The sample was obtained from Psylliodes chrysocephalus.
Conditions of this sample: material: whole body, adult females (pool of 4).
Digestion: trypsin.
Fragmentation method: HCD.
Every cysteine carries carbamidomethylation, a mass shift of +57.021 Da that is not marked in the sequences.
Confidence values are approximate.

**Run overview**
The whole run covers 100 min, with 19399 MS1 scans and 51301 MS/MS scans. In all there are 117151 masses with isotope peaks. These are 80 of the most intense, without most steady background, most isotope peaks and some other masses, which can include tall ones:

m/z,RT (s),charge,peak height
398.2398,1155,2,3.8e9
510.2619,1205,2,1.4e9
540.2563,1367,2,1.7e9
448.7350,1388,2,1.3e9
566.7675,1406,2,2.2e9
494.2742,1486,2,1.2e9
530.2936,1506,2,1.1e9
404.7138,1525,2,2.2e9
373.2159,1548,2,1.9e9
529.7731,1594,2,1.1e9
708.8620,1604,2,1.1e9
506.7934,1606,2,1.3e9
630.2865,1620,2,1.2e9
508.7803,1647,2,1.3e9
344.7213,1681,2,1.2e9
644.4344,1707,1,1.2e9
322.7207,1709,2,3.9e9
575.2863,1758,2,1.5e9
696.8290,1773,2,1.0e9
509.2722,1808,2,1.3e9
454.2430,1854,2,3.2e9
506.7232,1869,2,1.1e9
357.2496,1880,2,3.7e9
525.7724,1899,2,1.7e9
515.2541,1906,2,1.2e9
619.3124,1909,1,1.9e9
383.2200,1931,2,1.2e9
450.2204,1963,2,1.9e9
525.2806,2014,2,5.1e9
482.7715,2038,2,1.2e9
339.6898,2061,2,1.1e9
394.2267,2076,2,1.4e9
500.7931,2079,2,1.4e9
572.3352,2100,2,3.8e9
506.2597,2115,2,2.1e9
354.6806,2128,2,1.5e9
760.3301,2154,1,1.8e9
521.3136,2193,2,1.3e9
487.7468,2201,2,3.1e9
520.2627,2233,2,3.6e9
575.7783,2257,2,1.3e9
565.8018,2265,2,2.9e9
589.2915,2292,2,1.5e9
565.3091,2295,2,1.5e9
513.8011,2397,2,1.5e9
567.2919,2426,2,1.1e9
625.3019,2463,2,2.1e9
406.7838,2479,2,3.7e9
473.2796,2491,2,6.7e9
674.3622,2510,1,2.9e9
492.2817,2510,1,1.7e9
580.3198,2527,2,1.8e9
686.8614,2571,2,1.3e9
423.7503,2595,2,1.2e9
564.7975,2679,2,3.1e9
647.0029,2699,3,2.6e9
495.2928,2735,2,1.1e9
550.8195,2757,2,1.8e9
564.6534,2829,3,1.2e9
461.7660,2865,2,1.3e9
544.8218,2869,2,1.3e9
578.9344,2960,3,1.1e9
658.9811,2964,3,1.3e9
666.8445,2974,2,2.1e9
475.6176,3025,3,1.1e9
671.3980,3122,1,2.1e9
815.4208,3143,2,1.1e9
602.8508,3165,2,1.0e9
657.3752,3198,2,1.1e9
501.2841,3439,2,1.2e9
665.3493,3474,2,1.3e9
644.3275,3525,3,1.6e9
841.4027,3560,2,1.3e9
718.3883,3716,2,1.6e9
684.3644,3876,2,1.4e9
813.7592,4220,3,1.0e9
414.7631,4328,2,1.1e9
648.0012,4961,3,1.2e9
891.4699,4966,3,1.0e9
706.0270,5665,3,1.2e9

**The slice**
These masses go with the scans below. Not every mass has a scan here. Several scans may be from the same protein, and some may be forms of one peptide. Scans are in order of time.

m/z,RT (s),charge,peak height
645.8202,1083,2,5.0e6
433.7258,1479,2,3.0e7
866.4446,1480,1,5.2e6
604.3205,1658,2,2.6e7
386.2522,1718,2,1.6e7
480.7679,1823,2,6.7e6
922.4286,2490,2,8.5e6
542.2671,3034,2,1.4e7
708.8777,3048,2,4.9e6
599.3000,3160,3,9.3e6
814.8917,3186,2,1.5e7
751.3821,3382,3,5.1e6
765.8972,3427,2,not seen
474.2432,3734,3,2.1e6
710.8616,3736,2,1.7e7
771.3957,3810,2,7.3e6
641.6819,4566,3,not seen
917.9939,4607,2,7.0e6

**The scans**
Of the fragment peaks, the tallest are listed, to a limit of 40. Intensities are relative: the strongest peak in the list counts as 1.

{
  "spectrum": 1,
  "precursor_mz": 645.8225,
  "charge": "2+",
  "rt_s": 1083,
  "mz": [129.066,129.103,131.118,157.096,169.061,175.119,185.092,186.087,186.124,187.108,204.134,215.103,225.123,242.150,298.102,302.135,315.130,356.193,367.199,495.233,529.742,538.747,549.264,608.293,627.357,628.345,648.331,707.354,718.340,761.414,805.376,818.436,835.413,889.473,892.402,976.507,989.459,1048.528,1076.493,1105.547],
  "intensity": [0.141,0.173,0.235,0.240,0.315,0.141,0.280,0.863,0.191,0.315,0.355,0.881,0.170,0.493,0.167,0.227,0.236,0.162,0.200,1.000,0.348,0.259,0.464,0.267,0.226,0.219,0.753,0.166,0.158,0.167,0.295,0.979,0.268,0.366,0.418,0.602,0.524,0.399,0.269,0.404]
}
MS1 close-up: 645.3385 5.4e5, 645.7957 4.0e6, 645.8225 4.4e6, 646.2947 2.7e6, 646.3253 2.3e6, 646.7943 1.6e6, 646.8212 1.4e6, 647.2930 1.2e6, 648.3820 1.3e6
Fragment matches:
* 175.119 = y1
* 549.264 = y5
* 648.331 = y6
* 761.414 = y7
* 818.436 = y8
* 889.473 = y9
* 976.507 = y10
* 1105.547 = y11
* 186.087 = b2
* 315.130 = b3
* 169.061 = b2-17
* 298.102 = b3-17
* 242.150 = internal AGI
Assignment: GQESAGIVTSEGR
Conf.: probable, 90%
Could also be: n/a
Likely co-fragmented peptide: VDSPSSSTYYGK (2+), giving y2 204.134, b2 215.103, b3 302.135, y3 367.199, y6 718.340, y7 805.376, y8 892.402, y9 989.459, y10 1076.493

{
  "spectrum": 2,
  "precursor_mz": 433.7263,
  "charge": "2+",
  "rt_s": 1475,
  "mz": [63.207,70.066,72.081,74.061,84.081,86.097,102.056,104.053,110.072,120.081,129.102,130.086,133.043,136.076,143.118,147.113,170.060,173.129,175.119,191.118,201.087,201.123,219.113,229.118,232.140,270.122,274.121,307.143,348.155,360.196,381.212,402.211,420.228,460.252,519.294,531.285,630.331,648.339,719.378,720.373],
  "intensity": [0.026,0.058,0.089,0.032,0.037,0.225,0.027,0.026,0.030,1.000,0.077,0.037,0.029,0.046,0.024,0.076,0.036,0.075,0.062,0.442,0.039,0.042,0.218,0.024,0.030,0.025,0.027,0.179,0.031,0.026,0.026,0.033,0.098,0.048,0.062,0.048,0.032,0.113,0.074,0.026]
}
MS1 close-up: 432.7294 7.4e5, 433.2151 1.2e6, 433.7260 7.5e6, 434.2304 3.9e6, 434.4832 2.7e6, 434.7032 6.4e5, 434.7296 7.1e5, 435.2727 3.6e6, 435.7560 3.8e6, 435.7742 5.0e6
Fragment matches:
* 147.113 = y1
* 307.143 = y2
* 420.228 = y3
* 519.294 = y4
* 648.339 = y5
* 719.378 = y6
* 360.196 = y6^2
* 219.113 = b2
* 348.155 = b3
* 129.102 = y1-18
* 130.086 = y1-17
* 630.331 = y5-18
* 191.118 = a2
* 201.087 = internal AE
* 201.123 = internal EV-28
* 229.118 = internal EV
* 274.121 = internal LC
* 72.081 = immonium V
* 84.081 = immonium K-17
* 86.097 = immonium L/I
* 102.056 = immonium E
* 120.081 = immonium F
* 133.043 = immonium C(cam)
Assignment: FAEVLCK
Conf.: secure, 99%
Could also be: n/a

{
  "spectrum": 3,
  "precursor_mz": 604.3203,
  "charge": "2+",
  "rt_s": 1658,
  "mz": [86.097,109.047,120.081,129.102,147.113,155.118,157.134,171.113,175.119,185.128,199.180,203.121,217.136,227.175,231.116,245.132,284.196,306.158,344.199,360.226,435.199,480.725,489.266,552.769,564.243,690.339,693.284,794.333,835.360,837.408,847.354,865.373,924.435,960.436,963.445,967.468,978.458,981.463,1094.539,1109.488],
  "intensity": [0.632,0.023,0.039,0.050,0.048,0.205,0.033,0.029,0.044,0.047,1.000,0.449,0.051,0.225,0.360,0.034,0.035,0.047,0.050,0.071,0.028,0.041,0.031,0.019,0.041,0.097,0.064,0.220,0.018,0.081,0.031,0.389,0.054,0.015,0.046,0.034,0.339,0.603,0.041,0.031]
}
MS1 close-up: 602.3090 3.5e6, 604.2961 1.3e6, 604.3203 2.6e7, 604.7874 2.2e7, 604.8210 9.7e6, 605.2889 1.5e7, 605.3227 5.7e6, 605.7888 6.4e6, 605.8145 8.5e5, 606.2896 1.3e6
Fragment matches:
* 147.113 = y1
* 360.226 = y3
* 489.266 = y4
* 690.339 = y6
* 837.408 = y7
* 924.435 = y8
* 981.463 = y9
* 1094.539 = y10
* 227.175 = b2
* 284.196 = b3
* 129.102 = y1-18
* 963.445 = y9-18
* 199.180 = a2
* 171.113 = internal IG
* 86.097 = immonium L/I
* 120.081 = immonium F
Assignment: LIGSFSNENVK
Conf.: secure, 99%
Could also be: n/a
Likely co-fragmented peptide: VMIATEEEMR (2+), giving y1 175.119, b2 231.116, y2 306.158, b3 344.199, y3 435.199, y4 564.243, y5 693.284, y6 794.333, y7 865.373, y8 978.458, y9 1109.488

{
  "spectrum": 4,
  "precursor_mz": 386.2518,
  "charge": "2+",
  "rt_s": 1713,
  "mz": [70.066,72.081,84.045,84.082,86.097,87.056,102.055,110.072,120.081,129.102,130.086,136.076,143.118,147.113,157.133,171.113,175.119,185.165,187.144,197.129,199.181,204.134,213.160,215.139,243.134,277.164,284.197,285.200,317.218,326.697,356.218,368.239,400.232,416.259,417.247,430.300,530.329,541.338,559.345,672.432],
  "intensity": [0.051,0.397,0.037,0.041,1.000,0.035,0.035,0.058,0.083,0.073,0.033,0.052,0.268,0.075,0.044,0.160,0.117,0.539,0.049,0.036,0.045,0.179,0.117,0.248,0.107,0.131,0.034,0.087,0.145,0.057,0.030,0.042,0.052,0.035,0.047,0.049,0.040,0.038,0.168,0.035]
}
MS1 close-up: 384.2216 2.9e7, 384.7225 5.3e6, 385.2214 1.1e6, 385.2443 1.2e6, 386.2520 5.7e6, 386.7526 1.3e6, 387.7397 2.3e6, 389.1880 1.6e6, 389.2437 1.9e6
Fragment matches:
* 147.113 = y1
* 204.134 = y2
* 317.218 = y3
* 430.300 = y4
* 559.345 = y5
* 672.432 = y6
* 213.160 = b2
* 129.102 = y1-18
* 130.086 = y1-17
* 541.338 = y5-18
* 185.165 = a2
* 143.118 = internal IG-28
* 171.113 = internal IG
* 215.139 = internal IE-28
* 243.134 = internal IE
* 284.197 = internal IIG
* 356.218 = internal IEI
* 72.081 = immonium V
* 84.045 = immonium E-18
* 84.082 = immonium K-17
* 86.097 = immonium L/I
* 102.055 = immonium E
Assignment: VIEIIGK
Conf.: secure, 98%
Could also be: n/a

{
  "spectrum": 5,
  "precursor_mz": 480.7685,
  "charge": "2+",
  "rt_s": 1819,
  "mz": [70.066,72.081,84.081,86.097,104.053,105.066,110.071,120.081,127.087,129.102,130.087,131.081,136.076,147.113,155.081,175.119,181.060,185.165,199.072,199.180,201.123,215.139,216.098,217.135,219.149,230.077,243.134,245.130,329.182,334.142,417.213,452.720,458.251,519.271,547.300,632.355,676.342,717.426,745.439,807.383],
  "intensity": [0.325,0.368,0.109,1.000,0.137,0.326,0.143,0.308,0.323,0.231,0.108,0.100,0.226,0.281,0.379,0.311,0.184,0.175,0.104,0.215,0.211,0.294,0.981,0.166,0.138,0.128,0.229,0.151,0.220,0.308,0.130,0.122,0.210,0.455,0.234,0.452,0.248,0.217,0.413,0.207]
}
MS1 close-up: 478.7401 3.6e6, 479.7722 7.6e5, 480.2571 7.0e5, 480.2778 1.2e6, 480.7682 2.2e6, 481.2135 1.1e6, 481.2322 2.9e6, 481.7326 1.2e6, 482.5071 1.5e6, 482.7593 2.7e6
Fragment matches:
* 175.119 = y1
* 519.271 = y4
* 632.355 = y5
* 745.439 = y6
* 216.098 = b2
* 329.182 = b3
* 199.072 = b2-17
* 86.097 = immonium L/I
Assignment: SQLIALCR
Conf.: secure, 98%
Could also be: n/a

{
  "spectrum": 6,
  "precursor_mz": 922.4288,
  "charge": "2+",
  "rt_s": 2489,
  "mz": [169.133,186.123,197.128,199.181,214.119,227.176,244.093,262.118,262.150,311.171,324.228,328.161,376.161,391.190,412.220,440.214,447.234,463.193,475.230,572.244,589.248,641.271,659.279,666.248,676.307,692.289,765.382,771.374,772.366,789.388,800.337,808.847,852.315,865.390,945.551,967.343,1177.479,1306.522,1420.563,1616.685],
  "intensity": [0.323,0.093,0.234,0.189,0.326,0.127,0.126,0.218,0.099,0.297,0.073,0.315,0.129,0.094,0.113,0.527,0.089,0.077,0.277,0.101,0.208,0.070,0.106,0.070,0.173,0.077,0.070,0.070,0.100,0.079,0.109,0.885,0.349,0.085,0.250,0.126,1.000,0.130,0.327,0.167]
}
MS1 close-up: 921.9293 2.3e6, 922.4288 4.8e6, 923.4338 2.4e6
Fragment matches:
* 262.150 = y2
* 391.190 = y3
* 666.248 = y5
* 852.315 = y7
* 967.343 = y8
* 1177.479 = y10
* 589.248 = y10^2
* 1306.522 = y11
* 1420.563 = y12
* 1616.685 = y14
* 808.847 = y14^2
* 865.390 = y15^2
* 227.176 = b2
* 324.228 = b3
* 800.337 = y14-17^2
* 199.181 = a2
* 169.133 = internal PV-28
* 186.123 = internal VN-28
* 197.128 = internal PV
* 214.119 = internal VN
* 244.093 = internal NE
* 311.171 = internal PVN
* 440.214 = internal PVNE
Assignment: ILPVNEPLDGECDESR selected as M+1
Conf.: secure, 99%
Could also be: n/a

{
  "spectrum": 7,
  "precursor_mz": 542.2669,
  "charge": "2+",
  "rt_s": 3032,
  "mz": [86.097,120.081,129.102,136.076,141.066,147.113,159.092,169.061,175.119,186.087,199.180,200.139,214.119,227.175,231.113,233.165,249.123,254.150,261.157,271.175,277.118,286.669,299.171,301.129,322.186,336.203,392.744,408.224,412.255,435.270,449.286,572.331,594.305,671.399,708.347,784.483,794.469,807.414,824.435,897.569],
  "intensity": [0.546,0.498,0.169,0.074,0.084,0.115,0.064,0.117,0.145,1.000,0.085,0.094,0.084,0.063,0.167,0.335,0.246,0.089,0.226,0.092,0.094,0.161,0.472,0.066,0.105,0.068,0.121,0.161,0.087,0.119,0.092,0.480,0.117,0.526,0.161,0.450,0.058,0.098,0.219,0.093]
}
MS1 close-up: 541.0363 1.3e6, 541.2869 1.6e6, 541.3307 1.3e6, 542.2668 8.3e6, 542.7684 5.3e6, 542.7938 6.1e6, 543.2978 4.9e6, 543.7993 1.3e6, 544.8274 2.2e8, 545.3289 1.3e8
Fragment matches:
* 147.113 = y1
* 261.157 = y2
* 408.224 = y3
* 594.305 = y4
* 708.347 = y5
* 807.414 = y6
* 277.118 = b2
* 129.102 = y1-18
* 249.123 = a2
* 120.081 = immonium F
* 159.092 = immonium W
Assignment: EFVNWFNK
Conf.: secure, 99%
Could also be: n/a

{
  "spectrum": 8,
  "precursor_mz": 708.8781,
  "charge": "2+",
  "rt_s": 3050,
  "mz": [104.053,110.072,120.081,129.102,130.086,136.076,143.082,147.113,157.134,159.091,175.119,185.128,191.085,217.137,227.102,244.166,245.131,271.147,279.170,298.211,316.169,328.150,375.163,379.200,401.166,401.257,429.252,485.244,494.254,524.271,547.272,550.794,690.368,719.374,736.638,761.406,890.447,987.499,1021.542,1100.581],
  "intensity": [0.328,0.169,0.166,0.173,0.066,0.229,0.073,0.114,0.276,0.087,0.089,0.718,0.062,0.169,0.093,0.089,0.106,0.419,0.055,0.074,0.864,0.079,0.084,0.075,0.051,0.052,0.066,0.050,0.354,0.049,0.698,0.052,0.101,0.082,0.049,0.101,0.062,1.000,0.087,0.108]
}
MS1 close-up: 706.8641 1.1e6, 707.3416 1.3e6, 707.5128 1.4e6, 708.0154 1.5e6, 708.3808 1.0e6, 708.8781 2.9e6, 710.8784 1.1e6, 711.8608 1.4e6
Fragment matches:
* 147.113 = y1
* 547.272 = y5
* 761.406 = y7
* 890.447 = y8
* 987.499 = y9
* 494.254 = y9^2
* 1100.581 = y10
* 550.794 = y10^2
* 185.128 = b2
* 316.169 = b3
* 429.252 = b4
* 129.102 = y1-18
* 130.086 = y1-17
* 485.244 = y9-18^2
* 157.134 = a2
* 401.257 = a4
* 217.137 = internal LM-28
* 227.102 = internal PE
* 245.131 = internal LM
* 328.150 = internal PET
* 401.166 = internal PTSD
* 104.053 = immonium M
Assignment: ALMLPETIPTSDK selected as M+1
Conf.: secure, 99%
Could also be: n/a

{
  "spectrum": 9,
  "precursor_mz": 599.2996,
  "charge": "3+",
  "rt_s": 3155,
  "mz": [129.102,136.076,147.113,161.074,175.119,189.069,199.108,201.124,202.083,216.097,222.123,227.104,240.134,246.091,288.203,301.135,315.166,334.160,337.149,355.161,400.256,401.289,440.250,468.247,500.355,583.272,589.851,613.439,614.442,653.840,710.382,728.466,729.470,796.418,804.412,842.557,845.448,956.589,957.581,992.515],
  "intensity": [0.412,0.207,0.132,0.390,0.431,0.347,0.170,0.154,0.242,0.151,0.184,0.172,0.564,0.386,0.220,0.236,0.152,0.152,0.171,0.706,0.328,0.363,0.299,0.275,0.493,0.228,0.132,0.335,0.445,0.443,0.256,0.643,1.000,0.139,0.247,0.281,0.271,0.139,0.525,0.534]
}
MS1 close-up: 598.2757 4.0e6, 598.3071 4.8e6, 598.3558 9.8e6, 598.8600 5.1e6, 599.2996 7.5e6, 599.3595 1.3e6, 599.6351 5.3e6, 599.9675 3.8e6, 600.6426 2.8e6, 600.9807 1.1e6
Fragment matches:
* 175.119 = y1
* 845.448 = y7
* 992.515 = y8
* 653.840 = y11^2
* 710.382 = y12^2
* 804.412 = y14^2
* 189.069 = b2
* 246.091 = b3
* 161.074 = a2
* 315.166 = internal ISN
Assignment: GMGMISNIFNDEAIKR
Conf.: probable, 90%
Could also be: n/a

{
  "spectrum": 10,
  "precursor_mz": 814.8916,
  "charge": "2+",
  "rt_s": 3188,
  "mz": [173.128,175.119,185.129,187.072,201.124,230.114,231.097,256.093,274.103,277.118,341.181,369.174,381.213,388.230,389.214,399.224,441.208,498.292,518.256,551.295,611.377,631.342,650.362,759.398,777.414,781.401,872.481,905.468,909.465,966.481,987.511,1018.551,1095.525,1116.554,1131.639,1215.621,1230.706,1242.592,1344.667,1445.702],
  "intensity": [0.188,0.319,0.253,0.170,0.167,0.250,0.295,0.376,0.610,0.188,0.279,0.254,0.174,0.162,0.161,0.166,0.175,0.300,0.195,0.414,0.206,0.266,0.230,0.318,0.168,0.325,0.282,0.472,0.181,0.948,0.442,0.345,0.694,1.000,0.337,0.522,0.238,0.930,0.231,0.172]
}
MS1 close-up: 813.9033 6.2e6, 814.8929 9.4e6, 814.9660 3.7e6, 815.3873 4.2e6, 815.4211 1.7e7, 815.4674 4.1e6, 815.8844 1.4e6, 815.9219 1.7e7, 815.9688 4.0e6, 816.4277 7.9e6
Fragment matches:
* 175.119 = y1
* 388.230 = y3
* 551.295 = y4
* 650.362 = y5
* 781.401 = y6
* 909.465 = y7
* 966.481 = y8
* 1095.525 = y9
* 1242.592 = y10
* 187.072 = b2
* 274.103 = b3
* 256.093 = b3-18
* 369.174 = b4-18
* 173.128 = internal SI-28
* 201.124 = internal SI
* 277.118 = internal FE
Assignment: ADSIFEGQMVYNVR
Conf.: secure, 99%
Could also be: n/a
Likely co-fragmented peptide: LATEVEDLQLEVDR (2+), giving b2 185.129, y3 389.214, y4 518.256, y5 631.342, y6 759.398, y7 872.481, y8 987.511, y9 1116.554, y10 1215.621, y11 1344.667, y12 1445.702

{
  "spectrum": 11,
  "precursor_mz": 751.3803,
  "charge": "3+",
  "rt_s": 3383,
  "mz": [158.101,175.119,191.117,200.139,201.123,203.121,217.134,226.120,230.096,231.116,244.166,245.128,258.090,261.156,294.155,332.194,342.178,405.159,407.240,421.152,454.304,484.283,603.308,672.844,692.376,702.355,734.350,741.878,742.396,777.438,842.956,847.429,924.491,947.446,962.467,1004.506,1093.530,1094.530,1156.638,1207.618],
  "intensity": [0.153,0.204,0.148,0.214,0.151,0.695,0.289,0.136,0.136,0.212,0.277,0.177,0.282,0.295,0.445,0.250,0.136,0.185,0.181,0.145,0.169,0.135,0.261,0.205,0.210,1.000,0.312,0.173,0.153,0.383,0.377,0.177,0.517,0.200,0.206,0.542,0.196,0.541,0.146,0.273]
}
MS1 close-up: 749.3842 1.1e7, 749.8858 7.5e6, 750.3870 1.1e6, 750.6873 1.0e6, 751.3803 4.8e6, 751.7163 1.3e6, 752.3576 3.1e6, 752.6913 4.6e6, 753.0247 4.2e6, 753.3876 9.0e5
Fragment matches:
* 261.156 = y2
* 332.194 = y3
* 1156.638 = y10
* 777.438 = y14^2
* 842.956 = y15^2
* 924.491 = y16^2
* 1004.506 = y17^2
* 702.355 = y18^3
* 245.128 = b2
* 405.159 = b3
* 217.134 = a2
* 421.152 = internal PCY
Assignment: FPCYMGINIPTREELVANK
Conf.: probable, 90%
Could also be: n/a

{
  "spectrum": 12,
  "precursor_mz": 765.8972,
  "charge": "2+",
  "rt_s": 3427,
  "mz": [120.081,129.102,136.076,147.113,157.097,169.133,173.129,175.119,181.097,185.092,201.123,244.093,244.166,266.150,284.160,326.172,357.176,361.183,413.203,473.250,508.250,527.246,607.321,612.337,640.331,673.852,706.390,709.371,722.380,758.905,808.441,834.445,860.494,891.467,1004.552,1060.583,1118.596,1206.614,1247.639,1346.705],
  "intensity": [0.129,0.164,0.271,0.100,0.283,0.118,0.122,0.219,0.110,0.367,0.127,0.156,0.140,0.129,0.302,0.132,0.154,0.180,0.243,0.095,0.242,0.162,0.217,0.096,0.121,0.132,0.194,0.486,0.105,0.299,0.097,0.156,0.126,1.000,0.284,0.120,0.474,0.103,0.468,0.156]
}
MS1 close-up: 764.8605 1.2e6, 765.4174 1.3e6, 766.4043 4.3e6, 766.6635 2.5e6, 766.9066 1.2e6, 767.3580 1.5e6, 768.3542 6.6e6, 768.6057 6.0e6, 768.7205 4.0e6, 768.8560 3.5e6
Fragment matches:
* 175.119 = y1
* 361.183 = y3
* 508.250 = y4
* 607.321 = y5
* 706.390 = y6
* 834.445 = y7
* 891.467 = y8
* 1004.552 = y9
* 1118.596 = y10
* 1247.639 = y11
* 1346.705 = y12
* 673.852 = y12^2
* 722.380 = y13^2
* 185.092 = b2
* 284.160 = b3
* 413.203 = b4
* 527.246 = b5
* 640.331 = b6
* 266.150 = b3-18
* 157.097 = a2
* 612.337 = a6
* 244.093 = internal EN
* 326.172 = internal PVE
* 357.176 = internal ENL
* 120.081 = immonium F
Assignment: SPVENLGQVVFGER
Conf.: secure, 99%
Could also be: n/a

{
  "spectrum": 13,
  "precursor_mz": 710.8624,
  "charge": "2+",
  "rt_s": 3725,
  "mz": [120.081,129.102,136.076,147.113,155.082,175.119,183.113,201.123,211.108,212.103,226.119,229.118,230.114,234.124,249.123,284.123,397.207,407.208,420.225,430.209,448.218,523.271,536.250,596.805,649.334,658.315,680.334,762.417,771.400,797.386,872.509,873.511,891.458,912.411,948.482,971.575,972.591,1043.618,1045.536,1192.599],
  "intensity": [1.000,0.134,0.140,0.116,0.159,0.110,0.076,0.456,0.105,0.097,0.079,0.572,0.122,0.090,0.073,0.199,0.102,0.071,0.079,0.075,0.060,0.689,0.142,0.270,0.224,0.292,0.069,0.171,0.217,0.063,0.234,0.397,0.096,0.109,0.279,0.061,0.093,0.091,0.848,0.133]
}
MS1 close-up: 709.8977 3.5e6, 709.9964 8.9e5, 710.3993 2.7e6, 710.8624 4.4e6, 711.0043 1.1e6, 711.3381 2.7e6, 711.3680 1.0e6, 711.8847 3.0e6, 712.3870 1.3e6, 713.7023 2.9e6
Fragment matches:
* 175.119 = y1
* 407.208 = y3
* 536.250 = y4
* 649.334 = y5
* 762.417 = y6
* 891.458 = y7
* 948.482 = y8
* 1045.536 = y9
* 523.271 = y9^2
* 1192.599 = y10
* 596.805 = y10^2
* 229.118 = b2
* 211.108 = b2-18
* 201.123 = a2
* 155.082 = internal PG
* 284.123 = internal PGE
* 397.207 = internal PGEI
* 120.081 = immonium F
Assignment: EVFPGEIIEMTR
Conf.: secure, 99%
Could also be: n/a
Likely co-fragmented peptide: GATFAVPDTILSVK (2+), giving y1 147.113, b3 230.114, b5 448.218, y8 872.509, y9 971.575

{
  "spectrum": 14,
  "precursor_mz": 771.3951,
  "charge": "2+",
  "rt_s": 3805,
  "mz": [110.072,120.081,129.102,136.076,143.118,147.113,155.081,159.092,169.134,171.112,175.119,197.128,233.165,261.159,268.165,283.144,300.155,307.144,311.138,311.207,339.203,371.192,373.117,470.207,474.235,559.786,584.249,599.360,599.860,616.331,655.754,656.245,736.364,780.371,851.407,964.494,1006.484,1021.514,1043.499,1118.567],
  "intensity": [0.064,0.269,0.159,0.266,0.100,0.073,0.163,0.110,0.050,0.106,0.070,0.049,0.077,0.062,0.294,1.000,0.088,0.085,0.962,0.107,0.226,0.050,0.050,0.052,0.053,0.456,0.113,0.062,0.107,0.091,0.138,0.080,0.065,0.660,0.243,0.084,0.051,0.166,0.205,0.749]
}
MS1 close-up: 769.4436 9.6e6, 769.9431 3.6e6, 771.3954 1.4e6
Fragment matches:
* 147.113 = y1
* 307.144 = y2
* 470.207 = y3
* 584.249 = y4
* 780.371 = y6
* 851.407 = y7
* 964.494 = y8
* 1021.514 = y9
* 1118.567 = y10
* 559.786 = y10^2
* 616.331 = y11^2
* 311.138 = b2
* 129.102 = y1-18
* 474.235 = y8-17^2
* 283.144 = a2
* 143.118 = internal GL-28
* 155.081 = internal PG
* 169.134 = internal PV-28
* 171.112 = internal GL
* 197.128 = internal PV
* 268.165 = internal LPG
* 339.203 = internal PGLA
* 120.081 = immonium F
* 136.076 = immonium Y
Assignment: FYLPGLAPVNYCK
Conf.: secure, 99%
Could also be: n/a

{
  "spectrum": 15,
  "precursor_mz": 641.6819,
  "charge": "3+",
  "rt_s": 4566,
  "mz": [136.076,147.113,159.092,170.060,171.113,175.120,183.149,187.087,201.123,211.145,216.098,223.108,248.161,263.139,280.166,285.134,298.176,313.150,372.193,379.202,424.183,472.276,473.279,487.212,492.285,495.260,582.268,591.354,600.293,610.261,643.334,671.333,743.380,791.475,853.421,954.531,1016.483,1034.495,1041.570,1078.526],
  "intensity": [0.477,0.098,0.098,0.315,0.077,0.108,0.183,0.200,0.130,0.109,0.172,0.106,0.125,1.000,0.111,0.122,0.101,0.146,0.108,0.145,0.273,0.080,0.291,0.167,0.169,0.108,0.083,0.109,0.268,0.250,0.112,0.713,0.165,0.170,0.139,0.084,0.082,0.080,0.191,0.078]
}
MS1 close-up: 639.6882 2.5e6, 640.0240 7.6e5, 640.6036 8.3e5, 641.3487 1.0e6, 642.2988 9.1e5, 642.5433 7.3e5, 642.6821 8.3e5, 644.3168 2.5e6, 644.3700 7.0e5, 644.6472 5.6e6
Fragment matches:
* 147.113 = y1
* 248.161 = y2
* 379.202 = y3
* 492.285 = y4
* 591.354 = y5
* 791.475 = y7
* 954.531 = y8
* 1041.570 = y9
* 285.134 = b2
* 487.212 = b4
* 600.293 = b5
* 671.333 = b6
* 643.334 = a6
* 280.166 = internal PLS-18
* 298.176 = internal PLS
* 136.076 = immonium Y
Assignment: HFMALAPLSYSLVIMTK selected as M+1
Conf.: secure, 99%
Could also be: n/a

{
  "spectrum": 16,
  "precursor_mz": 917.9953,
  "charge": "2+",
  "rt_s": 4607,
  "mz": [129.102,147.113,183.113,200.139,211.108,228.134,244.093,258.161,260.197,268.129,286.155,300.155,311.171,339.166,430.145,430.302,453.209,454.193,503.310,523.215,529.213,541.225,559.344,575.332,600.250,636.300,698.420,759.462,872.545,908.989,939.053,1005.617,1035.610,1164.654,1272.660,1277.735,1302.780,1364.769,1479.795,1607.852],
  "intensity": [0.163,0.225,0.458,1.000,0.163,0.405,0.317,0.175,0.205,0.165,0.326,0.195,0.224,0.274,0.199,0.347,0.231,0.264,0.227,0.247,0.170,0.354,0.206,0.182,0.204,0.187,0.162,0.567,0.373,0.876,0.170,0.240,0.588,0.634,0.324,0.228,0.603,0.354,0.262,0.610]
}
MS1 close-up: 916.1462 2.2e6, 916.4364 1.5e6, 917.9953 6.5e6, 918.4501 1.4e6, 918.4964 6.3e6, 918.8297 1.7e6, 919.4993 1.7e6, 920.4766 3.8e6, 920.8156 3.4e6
Fragment matches:
* 147.113 = y1
* 260.197 = y2
* 430.302 = y4
* 559.344 = y5
* 759.462 = y7
* 872.545 = y8
* 1035.610 = y9
* 1164.654 = y10
* 1277.735 = y11
* 1364.769 = y12
* 1479.795 = y13
* 1607.852 = y15
* 228.134 = b2
* 129.102 = y1-18
* 211.108 = b2-17
* 268.129 = b3-17
* 339.166 = b4-17
* 453.209 = b5-18
* 454.193 = b5-17
* 541.225 = b6-17
* 200.139 = a2
* 908.989 = precursor-18^2
* 244.093 = internal GAD
* 300.155 = internal LEG
Assignment: QVGADSLEYLSLEGLIK
Conf.: secure, 99%
Could also be: n/a

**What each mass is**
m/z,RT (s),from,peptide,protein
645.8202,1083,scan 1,GQESAGIVTSEGR,Amidophosphoribosyltransferase (A0A9P0G812)
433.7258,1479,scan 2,FAEVLCK,Amidophosphoribosyltransferase (A0A9P0G812)
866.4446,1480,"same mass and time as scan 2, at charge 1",FAEVLCK,Amidophosphoribosyltransferase (A0A9P0G812)
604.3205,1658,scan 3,LIGSFSNENVK,MICOS complex subunit MIC13 (A0A9P0GE48)
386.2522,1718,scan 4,VIEIIGK,Mitochondrial proton/calcium exchanger protein (A0A9P0CIM1)
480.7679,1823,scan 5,SQLIALCR,Mitochondrial proton/calcium exchanger protein (A0A9P0CIM1)
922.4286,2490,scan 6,ILPVNEPLDGECDESR selected as M+1,Amidophosphoribosyltransferase (A0A9P0G812)
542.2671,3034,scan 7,EFVNWFNK,Mitochondrial proton/calcium exchanger protein (A0A9P0CIM1)
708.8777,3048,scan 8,ALMLPETIPTSDK selected as M+1,Mitochondrial proton/calcium exchanger protein (A0A9P0CIM1)
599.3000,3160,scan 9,GMGMISNIFNDEAIKR,Amidophosphoribosyltransferase (A0A9P0G812)
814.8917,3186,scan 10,ADSIFEGQMVYNVR,Amidophosphoribosyltransferase (A0A9P0G812)
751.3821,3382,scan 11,FPCYMGINIPTREELVANK,Amidophosphoribosyltransferase (A0A9P0G812)
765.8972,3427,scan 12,SPVENLGQVVFGER,Transmembrane 9 superfamily member (A0A9P0CN25)
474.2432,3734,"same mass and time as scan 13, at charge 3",EVFPGEIIEMTR,Amidophosphoribosyltransferase (A0A9P0G812)
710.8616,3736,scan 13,EVFPGEIIEMTR,Amidophosphoribosyltransferase (A0A9P0G812)
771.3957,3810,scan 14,FYLPGLAPVNYCK,Transmembrane 9 superfamily member (A0A9P0CN25)
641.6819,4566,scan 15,HFMALAPLSYSLVIMTK selected as M+1,Amidophosphoribosyltransferase (A0A9P0G812)
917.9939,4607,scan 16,QVGADSLEYLSLEGLIK,Amidophosphoribosyltransferase (A0A9P0G812)

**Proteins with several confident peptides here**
- Scans 1, 2, 6, 9, 10, 11, 13, 15 and 16: 9 peptides of Amidophosphoribosyltransferase (PSYICH_LOCUS7445, A0A9P0G812). These scans cover residues 77-89, 99-114, 208-224, 244-259, 283-294, 325-338, 378-384, 459-477 and 486-502 of its 541 residues.
- Scans 4, 5, 7 and 8: 4 peptides of Mitochondrial proton/calcium exchanger protein (PSYICH_LOCUS748, A0A9P0CIM1). These scans cover residues 259-266, 298-305, 394-406 and 664-670 of its 771 residues.
- Scans 12 and 14: 2 peptides of Transmembrane 9 superfamily member (PSYICH_LOCUS4068, A0A9P0CN25). These scans cover residues 18-30 and 74-87 of its 647 residues.